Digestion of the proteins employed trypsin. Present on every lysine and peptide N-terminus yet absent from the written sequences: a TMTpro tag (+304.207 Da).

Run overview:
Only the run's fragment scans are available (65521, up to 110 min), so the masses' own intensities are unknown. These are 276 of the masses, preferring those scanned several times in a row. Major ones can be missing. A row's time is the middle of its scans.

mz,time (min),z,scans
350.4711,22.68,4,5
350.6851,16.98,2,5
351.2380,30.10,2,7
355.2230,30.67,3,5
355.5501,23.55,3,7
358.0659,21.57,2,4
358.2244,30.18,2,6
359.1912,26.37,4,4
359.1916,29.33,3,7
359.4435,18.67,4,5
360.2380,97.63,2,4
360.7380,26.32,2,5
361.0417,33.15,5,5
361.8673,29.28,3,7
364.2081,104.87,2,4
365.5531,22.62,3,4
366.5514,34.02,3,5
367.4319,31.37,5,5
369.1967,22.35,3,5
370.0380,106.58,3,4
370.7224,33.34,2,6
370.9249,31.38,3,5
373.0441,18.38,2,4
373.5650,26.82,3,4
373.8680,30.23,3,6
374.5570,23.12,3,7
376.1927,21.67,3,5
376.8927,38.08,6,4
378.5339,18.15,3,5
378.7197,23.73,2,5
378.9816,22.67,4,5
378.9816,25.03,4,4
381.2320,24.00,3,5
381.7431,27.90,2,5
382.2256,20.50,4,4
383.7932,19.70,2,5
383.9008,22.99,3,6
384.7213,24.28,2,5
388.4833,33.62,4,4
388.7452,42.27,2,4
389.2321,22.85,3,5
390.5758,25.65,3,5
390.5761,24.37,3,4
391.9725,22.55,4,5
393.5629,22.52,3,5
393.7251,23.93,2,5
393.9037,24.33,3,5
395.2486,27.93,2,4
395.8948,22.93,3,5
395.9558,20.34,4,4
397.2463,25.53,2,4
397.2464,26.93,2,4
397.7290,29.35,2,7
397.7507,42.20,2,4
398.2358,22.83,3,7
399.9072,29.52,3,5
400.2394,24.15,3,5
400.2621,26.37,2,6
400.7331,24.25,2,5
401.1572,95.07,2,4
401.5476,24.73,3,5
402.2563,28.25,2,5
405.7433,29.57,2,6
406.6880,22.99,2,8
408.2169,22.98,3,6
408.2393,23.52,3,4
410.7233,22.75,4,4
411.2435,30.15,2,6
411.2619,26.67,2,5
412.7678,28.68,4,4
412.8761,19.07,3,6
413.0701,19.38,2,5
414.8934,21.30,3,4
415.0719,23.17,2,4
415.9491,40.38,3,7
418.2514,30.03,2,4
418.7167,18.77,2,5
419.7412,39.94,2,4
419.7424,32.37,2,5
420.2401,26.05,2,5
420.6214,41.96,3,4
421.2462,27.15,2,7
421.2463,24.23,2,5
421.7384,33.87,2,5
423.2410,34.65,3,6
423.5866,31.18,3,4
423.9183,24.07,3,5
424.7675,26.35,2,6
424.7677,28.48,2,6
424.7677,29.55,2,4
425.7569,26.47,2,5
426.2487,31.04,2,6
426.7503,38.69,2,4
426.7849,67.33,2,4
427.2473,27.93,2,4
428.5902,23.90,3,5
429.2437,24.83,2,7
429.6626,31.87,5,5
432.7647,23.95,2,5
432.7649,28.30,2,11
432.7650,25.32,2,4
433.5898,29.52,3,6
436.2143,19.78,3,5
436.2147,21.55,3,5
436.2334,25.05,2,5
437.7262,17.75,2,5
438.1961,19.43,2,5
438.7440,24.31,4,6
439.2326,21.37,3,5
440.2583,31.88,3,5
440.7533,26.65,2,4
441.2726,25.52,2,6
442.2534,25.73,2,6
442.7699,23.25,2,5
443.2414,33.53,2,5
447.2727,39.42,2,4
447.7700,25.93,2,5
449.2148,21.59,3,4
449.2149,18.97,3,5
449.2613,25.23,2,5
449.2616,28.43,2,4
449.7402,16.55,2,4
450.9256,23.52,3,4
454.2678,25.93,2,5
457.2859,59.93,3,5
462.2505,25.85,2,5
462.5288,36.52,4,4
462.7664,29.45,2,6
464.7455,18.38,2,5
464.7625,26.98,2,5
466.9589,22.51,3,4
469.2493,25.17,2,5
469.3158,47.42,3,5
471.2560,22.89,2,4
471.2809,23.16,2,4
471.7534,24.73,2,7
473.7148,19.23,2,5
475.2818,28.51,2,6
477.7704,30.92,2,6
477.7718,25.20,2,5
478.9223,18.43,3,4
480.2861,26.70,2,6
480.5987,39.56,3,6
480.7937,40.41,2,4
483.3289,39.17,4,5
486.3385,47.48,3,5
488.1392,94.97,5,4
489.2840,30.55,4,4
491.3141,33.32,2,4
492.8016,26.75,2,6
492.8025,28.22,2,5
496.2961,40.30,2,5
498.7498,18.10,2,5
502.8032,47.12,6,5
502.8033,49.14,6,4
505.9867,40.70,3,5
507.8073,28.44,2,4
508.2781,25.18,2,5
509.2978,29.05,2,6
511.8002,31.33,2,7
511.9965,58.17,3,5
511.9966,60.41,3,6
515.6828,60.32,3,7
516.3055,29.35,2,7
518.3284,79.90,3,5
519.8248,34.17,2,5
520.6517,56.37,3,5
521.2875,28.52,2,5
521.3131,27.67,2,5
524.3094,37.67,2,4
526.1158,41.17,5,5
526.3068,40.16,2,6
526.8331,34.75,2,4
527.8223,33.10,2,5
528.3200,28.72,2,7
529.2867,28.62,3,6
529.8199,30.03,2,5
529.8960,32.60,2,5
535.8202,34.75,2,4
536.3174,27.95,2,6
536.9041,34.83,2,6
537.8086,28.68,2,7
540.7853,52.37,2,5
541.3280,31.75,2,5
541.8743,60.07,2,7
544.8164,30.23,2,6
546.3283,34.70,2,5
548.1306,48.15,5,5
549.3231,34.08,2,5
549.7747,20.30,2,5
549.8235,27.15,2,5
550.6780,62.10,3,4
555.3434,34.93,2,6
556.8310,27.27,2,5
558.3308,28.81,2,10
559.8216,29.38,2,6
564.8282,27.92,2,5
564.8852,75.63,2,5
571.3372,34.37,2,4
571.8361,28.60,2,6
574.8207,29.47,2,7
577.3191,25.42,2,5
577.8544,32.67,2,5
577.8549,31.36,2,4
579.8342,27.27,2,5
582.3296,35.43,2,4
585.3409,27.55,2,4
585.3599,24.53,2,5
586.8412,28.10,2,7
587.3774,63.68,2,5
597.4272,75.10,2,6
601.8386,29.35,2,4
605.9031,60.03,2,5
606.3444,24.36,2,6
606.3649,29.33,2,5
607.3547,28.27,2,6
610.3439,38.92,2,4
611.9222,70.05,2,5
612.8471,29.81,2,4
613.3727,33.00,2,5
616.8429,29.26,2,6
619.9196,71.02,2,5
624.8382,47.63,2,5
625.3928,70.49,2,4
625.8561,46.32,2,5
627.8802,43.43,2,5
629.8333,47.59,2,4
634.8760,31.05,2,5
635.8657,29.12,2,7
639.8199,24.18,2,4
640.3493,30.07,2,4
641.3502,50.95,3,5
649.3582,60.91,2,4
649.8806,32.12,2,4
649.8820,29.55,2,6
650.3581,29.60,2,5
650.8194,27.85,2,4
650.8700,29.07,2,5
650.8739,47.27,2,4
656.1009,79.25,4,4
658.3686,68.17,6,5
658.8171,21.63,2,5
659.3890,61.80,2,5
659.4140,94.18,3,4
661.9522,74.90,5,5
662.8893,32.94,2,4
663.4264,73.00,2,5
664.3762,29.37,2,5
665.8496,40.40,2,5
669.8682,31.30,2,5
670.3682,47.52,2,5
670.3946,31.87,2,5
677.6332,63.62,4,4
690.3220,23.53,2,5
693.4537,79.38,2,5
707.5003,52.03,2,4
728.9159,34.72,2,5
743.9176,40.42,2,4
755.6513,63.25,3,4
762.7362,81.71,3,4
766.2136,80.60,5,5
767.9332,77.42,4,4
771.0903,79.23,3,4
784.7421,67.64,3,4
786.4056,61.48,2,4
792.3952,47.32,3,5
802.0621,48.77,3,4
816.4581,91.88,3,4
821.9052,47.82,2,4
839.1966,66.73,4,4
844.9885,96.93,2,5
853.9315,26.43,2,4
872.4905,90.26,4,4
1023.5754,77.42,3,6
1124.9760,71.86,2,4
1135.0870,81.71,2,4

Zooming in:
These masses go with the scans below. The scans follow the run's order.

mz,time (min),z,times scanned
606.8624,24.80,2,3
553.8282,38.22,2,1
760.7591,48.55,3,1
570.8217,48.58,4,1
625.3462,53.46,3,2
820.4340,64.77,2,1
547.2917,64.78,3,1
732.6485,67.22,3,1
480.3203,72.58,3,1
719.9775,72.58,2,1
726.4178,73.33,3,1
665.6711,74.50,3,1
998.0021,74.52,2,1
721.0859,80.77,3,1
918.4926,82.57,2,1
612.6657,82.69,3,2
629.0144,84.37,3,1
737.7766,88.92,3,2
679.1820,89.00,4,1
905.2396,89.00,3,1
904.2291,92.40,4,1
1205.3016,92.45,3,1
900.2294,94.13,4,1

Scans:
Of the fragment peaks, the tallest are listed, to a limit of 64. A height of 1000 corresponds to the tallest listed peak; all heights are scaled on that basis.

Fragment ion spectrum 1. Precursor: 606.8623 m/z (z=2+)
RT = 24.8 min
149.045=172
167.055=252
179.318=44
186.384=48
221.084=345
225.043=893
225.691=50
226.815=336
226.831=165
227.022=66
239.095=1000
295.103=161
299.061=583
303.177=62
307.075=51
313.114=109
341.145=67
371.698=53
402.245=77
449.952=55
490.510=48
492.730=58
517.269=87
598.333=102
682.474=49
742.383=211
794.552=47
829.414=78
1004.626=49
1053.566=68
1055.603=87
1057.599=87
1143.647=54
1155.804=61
Call: unassigned

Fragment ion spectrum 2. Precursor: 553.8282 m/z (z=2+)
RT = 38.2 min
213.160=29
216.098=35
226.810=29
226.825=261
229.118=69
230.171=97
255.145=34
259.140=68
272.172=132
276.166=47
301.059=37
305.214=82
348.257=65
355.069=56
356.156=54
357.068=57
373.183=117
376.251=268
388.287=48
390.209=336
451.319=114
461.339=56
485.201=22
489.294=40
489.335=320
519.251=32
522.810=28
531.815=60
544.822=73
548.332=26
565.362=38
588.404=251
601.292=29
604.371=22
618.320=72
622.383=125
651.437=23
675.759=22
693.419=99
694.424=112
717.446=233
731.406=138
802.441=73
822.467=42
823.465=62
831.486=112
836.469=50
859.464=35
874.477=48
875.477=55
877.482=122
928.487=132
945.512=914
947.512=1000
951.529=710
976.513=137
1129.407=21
Call: AIVENTR
Confidence: very strong, 99%
Fragment ions: y3 = 390.209, b2 = 489.335, b1 = 376.251, b3 = 588.404, b4 = 717.446, y6 = 731.406, y3-NH3 = 373.183, b5 = 831.486, cleaved tag = 305.214, prec-H2O++ = 544.822, y5 = 618.320, y2-NH3 = 259.140, a1 = 348.257, a2 = 461.339, y2 = 276.166, y4 = 519.251, y5-NH3 = 601.292

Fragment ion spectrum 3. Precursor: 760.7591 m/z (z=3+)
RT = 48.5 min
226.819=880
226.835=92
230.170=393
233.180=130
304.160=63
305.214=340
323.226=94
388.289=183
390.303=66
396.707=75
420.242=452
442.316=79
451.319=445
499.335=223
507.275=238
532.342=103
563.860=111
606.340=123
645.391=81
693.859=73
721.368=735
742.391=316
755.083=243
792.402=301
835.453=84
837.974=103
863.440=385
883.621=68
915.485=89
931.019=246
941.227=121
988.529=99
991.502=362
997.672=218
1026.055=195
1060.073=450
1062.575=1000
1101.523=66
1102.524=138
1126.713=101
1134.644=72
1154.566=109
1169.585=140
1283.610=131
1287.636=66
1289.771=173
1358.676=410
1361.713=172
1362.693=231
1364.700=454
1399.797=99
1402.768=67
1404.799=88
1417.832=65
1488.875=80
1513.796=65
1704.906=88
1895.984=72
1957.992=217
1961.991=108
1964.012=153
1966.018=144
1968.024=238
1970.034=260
Call: DSVDAAQYENKK
Confidence: very strong, 99%
Fragment ions: b4 = 721.368, b1 = 420.242, y1 = 451.319, b6 = 863.440, b7 = 991.502, cleaved tag = 305.214, b5 = 792.402, y11++ = 931.019, prec-NH3+++ = 755.083, b2 = 507.275, y3++ = 499.335, y3 = 997.672, y5 = 1289.771, b9 = 1283.610, b3 = 606.340, y4++ = 563.860, b8 = 1154.566, y9++ = 837.974, y4 = 1126.713, y6-H2O = 1399.797, b11++ = 915.485, a6 = 835.453, y5++ = 645.391, y7 = 1488.875, y2++ = 442.316, y2 = 883.621, y6 = 1417.832

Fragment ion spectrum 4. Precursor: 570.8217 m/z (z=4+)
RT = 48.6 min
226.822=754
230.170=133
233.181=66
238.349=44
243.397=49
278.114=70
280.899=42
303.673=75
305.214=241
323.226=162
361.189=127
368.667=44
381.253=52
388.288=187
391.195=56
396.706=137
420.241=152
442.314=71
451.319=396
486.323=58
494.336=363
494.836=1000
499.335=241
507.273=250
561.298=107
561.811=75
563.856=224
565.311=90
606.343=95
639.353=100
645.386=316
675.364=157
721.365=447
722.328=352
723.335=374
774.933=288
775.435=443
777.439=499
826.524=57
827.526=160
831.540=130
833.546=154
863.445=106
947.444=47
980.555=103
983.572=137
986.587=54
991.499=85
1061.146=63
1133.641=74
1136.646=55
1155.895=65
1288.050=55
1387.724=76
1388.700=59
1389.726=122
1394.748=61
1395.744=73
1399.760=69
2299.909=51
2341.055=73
Same neutral mass as scan 3, at another charge and at about the same time. Shared peaks include scan 3's b4, b6, b7, y1, y2++, y3++, y4++ and y5++.
Call: DSVDAAQYENKK
Confidence: very strong, 99%
Fragment ions: b4 = 721.365, y1 = 451.319, y5++ = 645.386, b2 = 507.273, cleaved tag = 305.214, y3++ = 499.335, y4++ = 563.856, b1 = 420.241, b6 = 863.445, b3 = 606.343, b7 = 991.499, y2++ = 442.314

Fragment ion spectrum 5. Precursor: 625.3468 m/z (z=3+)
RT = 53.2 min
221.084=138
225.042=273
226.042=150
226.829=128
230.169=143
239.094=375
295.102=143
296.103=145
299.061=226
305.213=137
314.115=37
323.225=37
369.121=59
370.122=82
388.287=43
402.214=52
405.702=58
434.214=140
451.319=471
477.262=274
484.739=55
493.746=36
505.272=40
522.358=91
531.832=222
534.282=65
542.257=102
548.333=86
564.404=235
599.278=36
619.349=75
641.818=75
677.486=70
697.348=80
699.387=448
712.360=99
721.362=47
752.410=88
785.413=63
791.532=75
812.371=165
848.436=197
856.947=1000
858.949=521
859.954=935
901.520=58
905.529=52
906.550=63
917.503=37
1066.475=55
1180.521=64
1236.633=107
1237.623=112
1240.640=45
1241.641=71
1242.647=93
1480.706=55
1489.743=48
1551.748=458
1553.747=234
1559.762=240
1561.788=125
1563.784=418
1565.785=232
Call: GDGYDRDNLLK
Confidence: very strong, 99%
Fragment ions: y1 = 451.319, y9++ = 699.387, b2 = 477.262, y2 = 564.404, y6++ = 531.832, b5 = 812.371, cleaved tag = 305.213, b7++ = 542.257, b10++ = 712.360, b4 = 697.348, prec-H2O+++ = 619.349, y4 = 791.532, y3 = 677.486, b3 = 534.282, b8-NH3 = 1180.521, y5 = 906.550, b6++ = 484.739, b7-NH3 = 1066.475, b8++ = 599.278

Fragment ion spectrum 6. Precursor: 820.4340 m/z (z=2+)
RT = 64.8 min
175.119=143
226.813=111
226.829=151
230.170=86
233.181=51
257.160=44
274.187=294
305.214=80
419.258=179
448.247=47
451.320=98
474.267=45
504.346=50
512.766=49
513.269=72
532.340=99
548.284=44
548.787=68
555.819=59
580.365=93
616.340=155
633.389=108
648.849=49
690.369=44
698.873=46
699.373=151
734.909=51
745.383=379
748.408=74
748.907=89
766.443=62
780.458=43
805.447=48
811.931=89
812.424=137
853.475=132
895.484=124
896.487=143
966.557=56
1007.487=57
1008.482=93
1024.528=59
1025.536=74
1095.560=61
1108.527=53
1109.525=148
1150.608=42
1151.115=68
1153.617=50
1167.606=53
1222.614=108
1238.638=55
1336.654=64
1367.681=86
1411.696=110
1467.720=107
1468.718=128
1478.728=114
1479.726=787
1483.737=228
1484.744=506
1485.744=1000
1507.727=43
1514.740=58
Call: NLTFDEAAAEVR
Confidence: very strong, 99%
Fragment ions: y7 = 745.383, y2 = 274.187, b1 = 419.258, y6 = 616.340, y1 = 175.119, b5 = 895.484, b3 = 633.389, b2 = 532.340, cleaved tag = 305.214, b6 isotope = 1025.536, b7 = 1095.560, b6 = 1024.528, y9 = 1007.487, y10 = 1108.527, a2 = 504.346, y4 = 474.267, y2-NH3 = 257.160, b4 = 780.458

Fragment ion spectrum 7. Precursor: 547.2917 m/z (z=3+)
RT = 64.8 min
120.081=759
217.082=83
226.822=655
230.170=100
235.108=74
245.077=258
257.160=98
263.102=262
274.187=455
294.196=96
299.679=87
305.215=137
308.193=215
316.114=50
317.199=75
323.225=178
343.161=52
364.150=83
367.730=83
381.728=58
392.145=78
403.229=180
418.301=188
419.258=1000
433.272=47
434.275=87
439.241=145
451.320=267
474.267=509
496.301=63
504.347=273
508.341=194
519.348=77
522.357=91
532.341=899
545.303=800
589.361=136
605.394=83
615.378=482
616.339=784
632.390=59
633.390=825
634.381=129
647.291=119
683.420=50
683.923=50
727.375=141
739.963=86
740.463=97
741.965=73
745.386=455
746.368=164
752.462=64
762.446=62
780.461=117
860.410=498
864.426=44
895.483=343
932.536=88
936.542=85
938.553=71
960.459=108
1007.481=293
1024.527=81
Same neutral mass as scan 6, at another charge and at about the same time. Recurring here: that scan's b4, b5, b6, y2, y4, y6, y7 and y9.
Call: NLTFDEAAAEVR
Confidence: very strong, 99%
Fragment ions: b1 = 419.258, b2 = 532.341, b3 = 633.390, y5 = 545.303, y6 = 616.339, F immonium = 120.081, y4 = 474.267, y8 = 860.410, b3-H2O = 615.378, y7 = 745.386, y2 = 274.187, b5 = 895.483, y9 = 1007.481, a2 = 504.347, FD internal = 263.102, DE internal = 245.077, y3 = 403.229, y7-H2O = 727.375, cleaved tag = 305.215, b4 = 780.461, y2-NH3 = 257.160, DE-CO internal = 217.082, TFD internal = 364.150, a3 = 605.394, b6 = 1024.527, FDE internal = 392.145, FD-CO internal = 235.108, a4 = 752.462, b4-H2O = 762.446, EAAA internal = 343.161, DEA internal = 316.114

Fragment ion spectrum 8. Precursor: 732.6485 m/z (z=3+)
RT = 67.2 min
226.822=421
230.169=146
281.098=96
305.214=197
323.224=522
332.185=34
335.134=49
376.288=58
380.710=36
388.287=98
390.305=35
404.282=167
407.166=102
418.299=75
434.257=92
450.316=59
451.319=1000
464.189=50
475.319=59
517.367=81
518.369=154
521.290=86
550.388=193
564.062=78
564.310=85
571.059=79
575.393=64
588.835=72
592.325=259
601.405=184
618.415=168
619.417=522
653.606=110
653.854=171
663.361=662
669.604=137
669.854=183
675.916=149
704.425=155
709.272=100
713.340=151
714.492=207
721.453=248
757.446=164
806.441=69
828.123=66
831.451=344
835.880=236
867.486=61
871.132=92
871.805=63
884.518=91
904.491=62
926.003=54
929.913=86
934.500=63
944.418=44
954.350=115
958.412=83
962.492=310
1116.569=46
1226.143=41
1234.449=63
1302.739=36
Call: ESAAPAMPGHDGMGGMGGMM
Confidence: very strong, 99%
Fragment ions: b4 = 663.361, b6 = 831.451, b7 = 962.492, b3 = 592.325, b15++ = 835.880, cleaved tag = 305.214, b12++ = 713.340, PGHD internal = 407.166, y2 = 281.098, b1 = 434.257, b2 = 521.290, b17++ = 929.913, y13 = 1234.449, a7 = 934.500, PGHDG internal = 464.189, b9 = 1116.569

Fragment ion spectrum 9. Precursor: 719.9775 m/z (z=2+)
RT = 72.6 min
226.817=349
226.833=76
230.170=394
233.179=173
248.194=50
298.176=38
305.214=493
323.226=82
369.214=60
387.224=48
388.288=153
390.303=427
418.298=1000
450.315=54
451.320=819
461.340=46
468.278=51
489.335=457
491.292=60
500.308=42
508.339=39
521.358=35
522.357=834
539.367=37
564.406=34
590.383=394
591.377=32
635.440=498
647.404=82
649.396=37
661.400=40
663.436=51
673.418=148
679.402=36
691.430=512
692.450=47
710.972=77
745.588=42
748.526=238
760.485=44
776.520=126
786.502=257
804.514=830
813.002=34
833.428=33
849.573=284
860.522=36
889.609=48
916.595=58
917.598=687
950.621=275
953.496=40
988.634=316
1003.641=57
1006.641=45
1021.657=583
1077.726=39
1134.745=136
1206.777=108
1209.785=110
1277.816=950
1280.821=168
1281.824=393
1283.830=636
Call: IATTLIAK
Confidence: very strong, 99%
Fragment ions: b1 = 418.298, y2 = 522.357, b5 = 804.514, y1 = 451.320, b6 = 917.598, y7 = 1021.657, b4 = 691.430, y3 = 635.440, cleaved tag = 305.214, b2 = 489.335, a1 = 390.303, b3 = 590.383, b7 = 988.634, y5 = 849.573, y6 = 950.621, b5-H2O = 786.502, y4 = 748.526, b4-H2O = 673.418, a5 = 776.520, prec-H2O++ = 710.972, y7-H2O = 1003.641, a4 = 663.436, ATTL internal = 387.224, a6 = 889.609, a2 = 461.340

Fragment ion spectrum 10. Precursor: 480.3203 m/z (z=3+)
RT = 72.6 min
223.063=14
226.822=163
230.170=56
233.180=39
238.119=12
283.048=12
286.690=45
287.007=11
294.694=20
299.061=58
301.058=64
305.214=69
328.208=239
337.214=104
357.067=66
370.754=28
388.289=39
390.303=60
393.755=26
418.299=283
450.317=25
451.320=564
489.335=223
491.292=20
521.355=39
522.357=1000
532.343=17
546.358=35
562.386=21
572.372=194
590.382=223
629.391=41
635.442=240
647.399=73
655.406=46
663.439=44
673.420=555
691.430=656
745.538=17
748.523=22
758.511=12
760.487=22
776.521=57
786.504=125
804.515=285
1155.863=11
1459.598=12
The same neutral mass as scan 9, at another charge and at about the same time. The peaks in common include scan 9's b2, b3, b4, b5, y1, y2, y3 and y4.
Call: IATTLIAK
Confidence: very strong, 99%
Fragment ions: y2 = 522.357, b4 = 691.430, y1 = 451.320, b4-H2O = 673.420, b5 = 804.515, b1 = 418.299, y3 = 635.442, b2 = 489.335, b3 = 590.382, b3-H2O = 572.372, b5-H2O = 786.504, cleaved tag = 305.214, a1 = 390.303, a5 = 776.521, a4 = 663.439, y4 = 748.523, a3 = 562.386

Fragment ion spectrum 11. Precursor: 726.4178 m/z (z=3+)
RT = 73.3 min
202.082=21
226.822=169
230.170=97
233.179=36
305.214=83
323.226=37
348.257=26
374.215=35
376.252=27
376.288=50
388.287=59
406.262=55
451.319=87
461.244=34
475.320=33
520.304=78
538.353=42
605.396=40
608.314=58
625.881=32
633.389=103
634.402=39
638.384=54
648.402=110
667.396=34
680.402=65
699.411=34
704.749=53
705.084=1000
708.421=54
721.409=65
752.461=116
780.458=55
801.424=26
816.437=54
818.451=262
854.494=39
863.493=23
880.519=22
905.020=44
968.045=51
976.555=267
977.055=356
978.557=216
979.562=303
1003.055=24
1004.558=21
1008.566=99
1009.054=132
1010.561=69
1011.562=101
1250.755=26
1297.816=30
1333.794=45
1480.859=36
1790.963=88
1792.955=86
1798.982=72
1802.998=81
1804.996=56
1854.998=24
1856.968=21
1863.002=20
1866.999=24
Call: TNLFM(+15.99)KPIFSQAR
Confidence: very strong, 99%
Fragment ions: prec-CH4SO+++ = 705.084, y7 = 818.451, a4 = 752.461, b3 = 633.389, cleaved tag = 305.214, b2 = 520.304, b6++ = 680.402, y5 = 608.314, b4 = 780.458, b1 = 406.262, y9-CH4SO = 1333.794, a3 = 605.396, y10-CH4SO = 1480.859, y3 = 374.215, y4 = 461.244, y8++ = 625.881, y8 = 1250.755, y7-NH3 = 801.424, b5-CH4SO = 863.493

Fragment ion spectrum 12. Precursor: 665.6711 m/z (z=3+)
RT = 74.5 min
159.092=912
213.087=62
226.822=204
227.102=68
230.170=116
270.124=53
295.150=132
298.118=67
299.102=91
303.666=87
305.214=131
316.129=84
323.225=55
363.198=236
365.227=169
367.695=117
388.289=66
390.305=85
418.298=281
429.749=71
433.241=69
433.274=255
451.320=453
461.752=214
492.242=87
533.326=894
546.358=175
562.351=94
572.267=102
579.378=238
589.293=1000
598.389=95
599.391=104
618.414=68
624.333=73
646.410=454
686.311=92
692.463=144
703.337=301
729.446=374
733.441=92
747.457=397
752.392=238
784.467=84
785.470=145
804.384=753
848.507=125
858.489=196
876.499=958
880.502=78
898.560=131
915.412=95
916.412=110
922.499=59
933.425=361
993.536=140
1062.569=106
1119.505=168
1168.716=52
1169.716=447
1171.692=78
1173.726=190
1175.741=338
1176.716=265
Call: IDLTEWETNPESTR
Confidence: very strong, 99%
Fragment ions: y5 = 589.293, b5 = 876.499, W immonium = 159.092, b2 = 533.326, y7 = 804.384, b3 = 646.410, b4 = 747.457, b4-H2O = 729.446, y8 = 933.425, y6 = 703.337, b1 = 418.298, y3 = 363.198, b5-H2O = 858.489, y9 = 1119.505, y5++ = 295.150, cleaved tag = 305.214, a5 = 848.507, y8-H2O isotope = 916.412, b6 = 1062.569, y5-NH3 = 572.267, y8-H2O = 915.412, y6-NH3 = 686.311, y4 = 492.242, a1 = 390.305, EW internal = 316.129, PE internal = 227.102, a3 = 618.414, EW-H2O internal = 298.118
Probably co-isolated: M(+15.99)ATQIGAFYLQK, 3+, precursor 665.71. Ions: y1 = 451.320, y2 = 579.378, b3 = 624.333, y3 = 692.463, b4 = 752.392, b6 = 922.499, b7 = 993.536

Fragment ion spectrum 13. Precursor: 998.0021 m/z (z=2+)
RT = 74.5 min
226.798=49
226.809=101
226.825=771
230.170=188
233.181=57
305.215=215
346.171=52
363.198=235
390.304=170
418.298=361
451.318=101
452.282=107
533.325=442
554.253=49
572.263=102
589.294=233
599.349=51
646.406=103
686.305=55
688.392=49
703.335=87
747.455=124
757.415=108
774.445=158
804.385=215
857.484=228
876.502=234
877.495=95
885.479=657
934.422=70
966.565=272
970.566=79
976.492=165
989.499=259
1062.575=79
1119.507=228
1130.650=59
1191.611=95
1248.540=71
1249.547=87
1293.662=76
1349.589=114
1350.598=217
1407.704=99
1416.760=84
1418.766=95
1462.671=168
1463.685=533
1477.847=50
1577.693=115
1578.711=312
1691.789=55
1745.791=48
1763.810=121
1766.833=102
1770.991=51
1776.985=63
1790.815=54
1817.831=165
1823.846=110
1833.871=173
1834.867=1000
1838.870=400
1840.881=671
The same neutral mass as scan 12, in a different charge state and at about the same time. The peaks in common include scan 12's b4, b5, b6, y3, y5, y6, y7 and y9.
Call: IDLTEWETNPESTR
Confidence: very strong, 99%
Fragment ions: b2 = 533.325, b1 = 418.298, prec-NH3++ = 989.499, y3 = 363.198, b5 = 876.502, y5 = 589.294, y9 = 1119.507, cleaved tag = 305.215, y7 = 804.385, a1 = 390.304, y12 = 1462.671, b4 = 747.455, y13 = 1577.693, y11 = 1349.589, b3 = 646.406, y5-NH3 = 572.263, b7 = 1191.611, y10 isotope = 1249.547, y6 = 703.335, b6 = 1062.575, y10 = 1248.540, y6-NH3 = 686.305, y3-NH3 = 346.171

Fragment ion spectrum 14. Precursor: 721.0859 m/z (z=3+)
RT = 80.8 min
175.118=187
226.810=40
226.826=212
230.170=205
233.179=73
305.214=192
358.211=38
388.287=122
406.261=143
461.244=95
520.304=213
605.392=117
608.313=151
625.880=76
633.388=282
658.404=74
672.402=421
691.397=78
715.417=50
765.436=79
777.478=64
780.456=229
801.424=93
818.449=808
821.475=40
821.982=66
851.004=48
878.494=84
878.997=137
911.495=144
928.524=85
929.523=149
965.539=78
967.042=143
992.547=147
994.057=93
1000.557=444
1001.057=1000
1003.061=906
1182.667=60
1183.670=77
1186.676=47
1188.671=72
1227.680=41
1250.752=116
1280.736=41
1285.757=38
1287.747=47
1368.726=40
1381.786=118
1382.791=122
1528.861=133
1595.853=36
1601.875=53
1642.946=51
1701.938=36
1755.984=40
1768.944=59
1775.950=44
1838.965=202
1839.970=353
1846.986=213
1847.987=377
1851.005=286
Compared with scan 11, the neutral mass is about 16.00 Da lighter. Recurring here: that scan's b2, b3, b4, y4, y5, y7, y8 and y8++. Shifted by that mass, divided by the ion's charge: scan 11's b6++ to 672.402.
Call: TNLFMKPIFSQAR
Confidence: very strong, 99%
Fragment ions: y7 = 818.449, b6++ = 672.402, b3 = 633.388, b4 = 780.456, b2 = 520.304, cleaved tag = 305.214, y1 = 175.118, y5 = 608.313, b5 = 911.495, b1 = 406.261, y12++ isotope = 878.997, y10 = 1528.861, y9 isotope = 1382.791, y9 = 1381.786, a3 = 605.392, y8 = 1250.752, y4 = 461.244, y7-NH3 = 801.424, y12++ = 878.494, y9++ = 691.397, y8++ = 625.880, y11++ isotope = 821.982, b8++ = 777.478, b9++ = 851.004, y12 = 1755.984, y11++ = 821.475, PIF internal = 358.211

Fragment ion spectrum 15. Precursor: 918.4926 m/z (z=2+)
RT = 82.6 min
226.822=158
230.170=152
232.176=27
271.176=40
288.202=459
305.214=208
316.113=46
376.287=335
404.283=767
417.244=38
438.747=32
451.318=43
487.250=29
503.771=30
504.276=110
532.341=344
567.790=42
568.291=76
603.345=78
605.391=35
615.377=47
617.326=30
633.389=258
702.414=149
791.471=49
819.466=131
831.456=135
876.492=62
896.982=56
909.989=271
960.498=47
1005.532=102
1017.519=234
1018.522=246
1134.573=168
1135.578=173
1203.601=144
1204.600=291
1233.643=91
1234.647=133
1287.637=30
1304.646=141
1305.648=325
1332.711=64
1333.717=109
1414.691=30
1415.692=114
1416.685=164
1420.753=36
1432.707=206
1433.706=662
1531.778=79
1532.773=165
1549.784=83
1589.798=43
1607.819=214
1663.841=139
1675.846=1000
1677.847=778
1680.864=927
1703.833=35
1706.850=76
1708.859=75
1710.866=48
Call: VQTWGEEVVSEIR
Confidence: very strong, 99%
Fragment ions: b1 = 404.283, y2 = 288.202, b2 = 532.341, a1 = 376.287, prec-NH3++ = 909.989, b3 = 633.389, y9 isotope = 1018.522, y9 = 1017.519, cleaved tag = 305.214, y12 = 1432.707, b7 isotope = 1135.578, b7 = 1134.573, y6 = 702.414, y10 = 1203.601, y11 = 1304.646, y7 = 831.456, b8 isotope = 1234.647, b4 = 819.466, y4 = 504.276, b6 = 1005.532, b8 = 1233.643, y5 = 603.345, b9 = 1332.711, b5 = 876.492, a4 = 791.471, y8 = 960.498, b3-H2O = 615.377, GEE internal = 316.113, y2-NH3 = 271.176, y3 = 417.244, a3 = 605.391, y12-H2O = 1414.691, y4-NH3 = 487.250

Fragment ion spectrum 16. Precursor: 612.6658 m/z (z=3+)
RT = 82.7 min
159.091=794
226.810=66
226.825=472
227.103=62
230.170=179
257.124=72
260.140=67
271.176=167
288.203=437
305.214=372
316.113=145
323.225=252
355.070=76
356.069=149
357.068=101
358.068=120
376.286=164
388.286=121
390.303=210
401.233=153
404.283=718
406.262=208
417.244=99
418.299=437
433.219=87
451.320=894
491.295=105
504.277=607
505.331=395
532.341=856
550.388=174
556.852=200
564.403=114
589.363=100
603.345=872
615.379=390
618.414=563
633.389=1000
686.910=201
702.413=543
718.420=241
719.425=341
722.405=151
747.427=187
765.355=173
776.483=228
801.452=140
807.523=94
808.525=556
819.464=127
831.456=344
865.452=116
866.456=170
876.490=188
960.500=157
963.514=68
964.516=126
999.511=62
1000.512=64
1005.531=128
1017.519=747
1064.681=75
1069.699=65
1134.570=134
Same neutral mass as scan 15, in a different charge state and at about the same time. Shared peaks include that scan's y2, y3, y4, y5, y6, y7, y8 and y9.
Call: VQTWGEEVVSEIR
Confidence: very strong, 99%
Fragment ions: b3 = 633.389, y5 = 603.345, b2 = 532.341, W immonium = 159.091, y9 = 1017.519, b1 = 404.283, y4 = 504.277, y6 = 702.413, y2 = 288.203, b3-H2O = 615.379, cleaved tag = 305.214, y7 = 831.456, b5 = 876.490, y2-NH3 = 271.176, a1 = 376.286, y8 = 960.500, GEE internal = 316.113, b4-H2O = 801.452, b7 = 1134.570, b6 = 1005.531, b4 = 819.464, y3 = 417.244, y9-H2O isotope = 1000.512, y9-H2O = 999.511

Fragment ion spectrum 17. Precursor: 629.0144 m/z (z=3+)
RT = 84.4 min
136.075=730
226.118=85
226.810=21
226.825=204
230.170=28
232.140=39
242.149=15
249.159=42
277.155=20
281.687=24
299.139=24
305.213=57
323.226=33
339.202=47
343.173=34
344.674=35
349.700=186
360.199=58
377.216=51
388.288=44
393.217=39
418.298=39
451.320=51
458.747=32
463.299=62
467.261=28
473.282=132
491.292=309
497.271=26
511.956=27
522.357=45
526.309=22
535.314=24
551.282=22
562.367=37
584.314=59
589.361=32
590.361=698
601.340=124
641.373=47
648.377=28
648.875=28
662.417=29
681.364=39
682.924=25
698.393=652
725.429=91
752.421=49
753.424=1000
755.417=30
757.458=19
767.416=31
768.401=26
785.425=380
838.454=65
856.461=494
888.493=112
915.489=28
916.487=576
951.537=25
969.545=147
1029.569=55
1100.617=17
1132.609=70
Call: WVYYLASPQLQGR
Confidence: very strong, 99%
Fragment ions: b3 = 753.424, Y immonium = 136.075, b2 = 590.361, y6 = 698.393, b4 = 916.487, y8 = 856.461, y7 = 785.425, b1 = 491.292, y6++ = 349.700, y9 = 969.545, y4 = 473.282, y5 = 601.340, a4 = 888.493, a3 = 725.429, PQ internal = 226.118, y10 = 1132.609, y8-H2O = 838.454, a1 = 463.299, y5-NH3 = 584.314, y3 = 360.199, cleaved tag = 305.213, b5 = 1029.569, PQL internal = 339.202, YL-CO internal = 249.159, y6-NH3 = 681.364, y7++ = 393.217, y2 = 232.140, a2 = 562.367, y3-NH3 = 343.173, y7-H2O = 767.416, PQLQ internal = 467.261, y7-NH3 = 768.401, y9-H2O = 951.537, YL internal = 277.155, b6 = 1100.617, QL internal = 242.149

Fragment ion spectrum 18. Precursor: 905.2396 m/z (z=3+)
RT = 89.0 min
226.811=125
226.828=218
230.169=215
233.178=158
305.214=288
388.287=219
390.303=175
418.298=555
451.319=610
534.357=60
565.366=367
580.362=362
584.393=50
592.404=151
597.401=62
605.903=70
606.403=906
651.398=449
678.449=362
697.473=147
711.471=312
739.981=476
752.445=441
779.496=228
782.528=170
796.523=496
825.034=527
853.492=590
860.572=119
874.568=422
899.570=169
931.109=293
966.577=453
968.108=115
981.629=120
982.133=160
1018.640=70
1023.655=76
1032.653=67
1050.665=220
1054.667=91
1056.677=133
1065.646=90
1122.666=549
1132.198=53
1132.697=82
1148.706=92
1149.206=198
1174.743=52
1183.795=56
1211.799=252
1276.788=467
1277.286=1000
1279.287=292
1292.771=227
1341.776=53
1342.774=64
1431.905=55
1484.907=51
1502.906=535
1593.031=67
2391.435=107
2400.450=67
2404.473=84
Call: LFLTKPLGIGVLTTAEK
Confidence: very strong, 99%
Fragment ions: b5++ = 606.403, y1 = 451.319, y5 = 853.492, b1 = 418.298, y8 = 1122.666, y12 = 1502.906, b10++ = 825.034, b9++ = 796.523, b8++ = 739.981, y6 = 966.577, y3 = 651.398, y4 = 752.445, b11++ = 874.568, b2 = 565.366, b3 = 678.449, y2 = 580.362, b7++ = 711.471, b12++ = 931.109, cleaved tag = 305.214, b5 = 1211.799, b4 = 779.496, y10 = 1292.771, y16++ isotope = 1149.206, a1 = 390.303, prec-NH3+++ = 899.570, b13++ isotope = 982.133, b13++ = 981.629, y13++ = 968.108, y16++ = 1148.706, y7 = 1065.646, b16++ isotope = 1132.697, y14++ = 1018.640, b5-H2O++ = 597.401, TK internal = 534.357, b16++ = 1132.198, y12-H2O = 1484.907

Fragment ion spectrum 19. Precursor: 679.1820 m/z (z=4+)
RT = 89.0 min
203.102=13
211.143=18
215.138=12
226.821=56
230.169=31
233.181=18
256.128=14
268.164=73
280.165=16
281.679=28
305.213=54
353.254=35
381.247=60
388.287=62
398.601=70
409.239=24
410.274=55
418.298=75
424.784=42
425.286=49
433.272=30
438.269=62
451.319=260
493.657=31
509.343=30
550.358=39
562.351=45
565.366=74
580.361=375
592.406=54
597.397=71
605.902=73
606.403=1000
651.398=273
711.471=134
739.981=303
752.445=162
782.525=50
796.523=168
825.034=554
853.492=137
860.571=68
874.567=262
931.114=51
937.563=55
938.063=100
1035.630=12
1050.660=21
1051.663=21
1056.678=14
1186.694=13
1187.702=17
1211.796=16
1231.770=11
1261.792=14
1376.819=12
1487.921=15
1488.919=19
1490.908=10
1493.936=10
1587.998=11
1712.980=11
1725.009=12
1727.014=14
Same neutral mass as scan 18, in a different charge state and at about the same time. Shared peaks include that scan's b10++, b11++, b12++, y1, y2, y3, y4 and y5.
Call: LFLTKPLGIGVLTTAEK
Confidence: very strong, 99%
Fragment ions: b5++ = 606.403, b10++ = 825.034, y2 = 580.361, b8++ = 739.981, y3 = 651.398, b11++ = 874.567, y1 = 451.319, b9++ = 796.523, y4 = 752.445, y5 = 853.492, b7++ = 711.471, b1 = 418.298, b2 = 565.366, PLG internal = 268.164, b5-H2O++ = 597.397, PLGIG internal = 438.269, PLGI internal = 381.247, cleaved tag = 305.213, b12++ = 931.114, y2-H2O = 562.351, y2-H2O++ = 281.679, PL internal = 211.143, b5 = 1211.796, TT internal = 203.102, LT internal = 215.138

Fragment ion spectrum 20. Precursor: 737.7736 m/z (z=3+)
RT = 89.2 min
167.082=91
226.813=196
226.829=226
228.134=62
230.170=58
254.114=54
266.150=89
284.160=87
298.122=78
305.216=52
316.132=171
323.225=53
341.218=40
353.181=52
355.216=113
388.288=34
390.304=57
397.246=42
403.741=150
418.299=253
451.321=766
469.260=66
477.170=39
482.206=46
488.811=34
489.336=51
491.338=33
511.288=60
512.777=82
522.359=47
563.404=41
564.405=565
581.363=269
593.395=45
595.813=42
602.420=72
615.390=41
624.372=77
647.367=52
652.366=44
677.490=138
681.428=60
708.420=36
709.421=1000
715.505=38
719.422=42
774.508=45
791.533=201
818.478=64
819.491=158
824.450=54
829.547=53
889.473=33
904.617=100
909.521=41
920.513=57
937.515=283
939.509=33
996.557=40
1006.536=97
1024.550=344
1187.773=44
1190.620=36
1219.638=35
Call: LYQPMSPSVLNLIK
Confidence: very strong, 99%
Fragment ions: b3 = 709.421, y1 = 451.321, y2 = 564.405, b6 = 1024.550, b5 = 937.515, b2 = 581.363, b1 = 418.299, y4 = 791.533, PMS internal = 316.132, y3 = 677.490, y5 = 904.617, b6-H2O = 1006.536, PSV-H2O internal = 266.150, PSV internal = 284.160, PMS-H2O internal = 298.122, PSVLNL internal = 624.372, LN internal = 228.134, a3 = 681.428, PSVLN internal = 511.288, a1 = 390.304, cleaved tag = 305.216, y4-NH3 = 774.508, y8 = 1187.773, PSVL internal = 397.246, a5 = 909.521, a6 = 996.557, LNL internal = 341.218, b8-H2O = 1190.620

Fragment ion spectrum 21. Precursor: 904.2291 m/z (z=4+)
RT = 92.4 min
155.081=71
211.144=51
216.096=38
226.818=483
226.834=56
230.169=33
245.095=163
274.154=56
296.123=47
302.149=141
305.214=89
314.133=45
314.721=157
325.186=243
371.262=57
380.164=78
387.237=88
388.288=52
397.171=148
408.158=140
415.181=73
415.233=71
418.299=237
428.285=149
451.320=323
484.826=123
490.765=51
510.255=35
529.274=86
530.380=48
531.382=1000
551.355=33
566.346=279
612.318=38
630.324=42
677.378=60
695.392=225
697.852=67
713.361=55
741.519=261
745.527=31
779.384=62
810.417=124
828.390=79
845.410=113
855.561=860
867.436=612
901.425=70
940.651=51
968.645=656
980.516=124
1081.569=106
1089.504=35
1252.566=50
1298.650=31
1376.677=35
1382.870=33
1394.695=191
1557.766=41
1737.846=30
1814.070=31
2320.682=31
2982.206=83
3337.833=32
Call: LLPLNIPGFINTTNPM(+15.99)YPSETIGDEDK
Confidence: very strong, 99%
Fragment ions: b2 = 531.382, b5 = 855.561, b6 = 968.645, y5 = 867.436, y1 = 451.320, y2 = 566.346, b4 = 741.519, PLN internal = 325.186, b1 = 418.299, y3 = 695.392, y10 = 1394.695, PM(+15.99) internal = 245.095, PGF internal = 302.149, PM(+15.99)Y internal = 408.158, y4 = 810.417, y6 = 980.516, y7 = 1081.569, cleaved tag = 305.214, PGFIN internal = 529.274, PSET internal = 415.181, PG internal = 155.081, IPGF internal = 415.233, y13++ = 901.425, y10++ = 697.852, y11++ = 779.384, y3-H2O = 677.378, a6 = 940.651, y6++ = 490.765, LP internal = 211.144, PSE-H2O internal = 296.123, PSE internal = 314.133, PGFINT internal = 630.324, y11 = 1557.766, NT internal = 216.096, y10-H2O = 1376.677, b10 = 1382.870, y13-CH4SO = 1737.846

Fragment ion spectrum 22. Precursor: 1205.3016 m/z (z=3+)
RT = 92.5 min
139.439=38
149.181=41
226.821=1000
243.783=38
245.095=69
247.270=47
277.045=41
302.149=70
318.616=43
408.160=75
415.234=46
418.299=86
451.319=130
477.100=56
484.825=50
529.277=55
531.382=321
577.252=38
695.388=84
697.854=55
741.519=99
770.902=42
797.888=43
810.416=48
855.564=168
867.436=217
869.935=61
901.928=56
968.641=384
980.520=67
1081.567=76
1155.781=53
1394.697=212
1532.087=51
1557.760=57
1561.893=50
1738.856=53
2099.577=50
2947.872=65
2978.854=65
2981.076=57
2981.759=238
The same neutral mass as scan 21, in a different charge state and at about the same time. Recurring here: that scan's y3, y4, y5, y6, y7, y10, y10++ and y11.
Call: LLPLNIPGFINTTNPM(+15.99)YPSETIGDEDK
Confidence: very strong, 98%
Fragment ions: b6 = 968.641, b2 = 531.382, y5 = 867.436, y10 = 1394.697, b5 = 855.564, y1 = 451.319, b4 = 741.519, b1 = 418.299, y3 = 695.388, y7 = 1081.567, PM(+15.99)Y internal = 408.160, PGF internal = 302.149, PM(+15.99) internal = 245.095, y6 = 980.520, y11 = 1557.760, PGFIN internal = 529.277, y10++ = 697.854, y4 = 810.416, IPGF internal = 415.234

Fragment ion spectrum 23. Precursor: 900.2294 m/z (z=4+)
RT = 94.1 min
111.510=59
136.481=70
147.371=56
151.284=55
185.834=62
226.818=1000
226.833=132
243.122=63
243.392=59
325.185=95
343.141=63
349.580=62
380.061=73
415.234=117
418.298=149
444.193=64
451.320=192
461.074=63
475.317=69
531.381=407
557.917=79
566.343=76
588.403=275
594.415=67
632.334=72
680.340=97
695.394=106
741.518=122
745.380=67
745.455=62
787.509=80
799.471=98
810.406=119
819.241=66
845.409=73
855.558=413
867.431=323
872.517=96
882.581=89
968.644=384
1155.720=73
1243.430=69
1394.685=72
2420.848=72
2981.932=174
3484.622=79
Compared with scan 22, this peptide measures about 15.99 Da lighter. Recurring here: scan 22's b4, b5, b6, y1, y3, y4, y5 and y10.
Call: LLPLNIPGFINTTNPMYPSETIGDEDK
Confidence: strong, 90%
Fragment ions: b5 = 855.558, b2 = 531.381, b6 = 968.644, y5 = 867.431, y1 = 451.320, b1 = 418.298, b4 = 741.518, y4 = 810.406, IPGF internal = 415.234, y3 = 695.394, PLN internal = 325.185, y2 = 566.343, y10 = 1394.685, TNPM internal = 444.193, NPM internal = 343.141

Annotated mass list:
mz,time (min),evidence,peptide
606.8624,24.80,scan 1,unknown
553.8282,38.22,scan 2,AIVENTR
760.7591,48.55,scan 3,DSVDAAQYENKK
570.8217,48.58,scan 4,DSVDAAQYENKK
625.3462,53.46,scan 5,GDGYDRDNLLK
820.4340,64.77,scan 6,NLTFDEAAAEVR
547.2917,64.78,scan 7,NLTFDEAAAEVR
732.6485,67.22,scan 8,ESAAPAMPGHDGMGGMGGMM
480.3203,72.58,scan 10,IATTLIAK
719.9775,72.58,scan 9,IATTLIAK
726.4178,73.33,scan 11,TNLFM(+15.99)KPIFSQAR
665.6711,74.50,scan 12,IDLTEWETNPESTR
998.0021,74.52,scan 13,IDLTEWETNPESTR
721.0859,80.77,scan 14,TNLFMKPIFSQAR
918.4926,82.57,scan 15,VQTWGEEVVSEIR
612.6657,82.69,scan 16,VQTWGEEVVSEIR
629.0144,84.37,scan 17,WVYYLASPQLQGR
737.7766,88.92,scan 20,LYQPMSPSVLNLIK
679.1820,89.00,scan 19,LFLTKPLGIGVLTTAEK
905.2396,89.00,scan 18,LFLTKPLGIGVLTTAEK
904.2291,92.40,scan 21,LLPLNIPGFINTTNPM(+15.99)YPSETIGDEDK
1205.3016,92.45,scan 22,LLPLNIPGFINTTNPM(+15.99)YPSETIGDEDK
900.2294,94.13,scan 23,LLPLNIPGFINTTNPMYPSETIGDEDK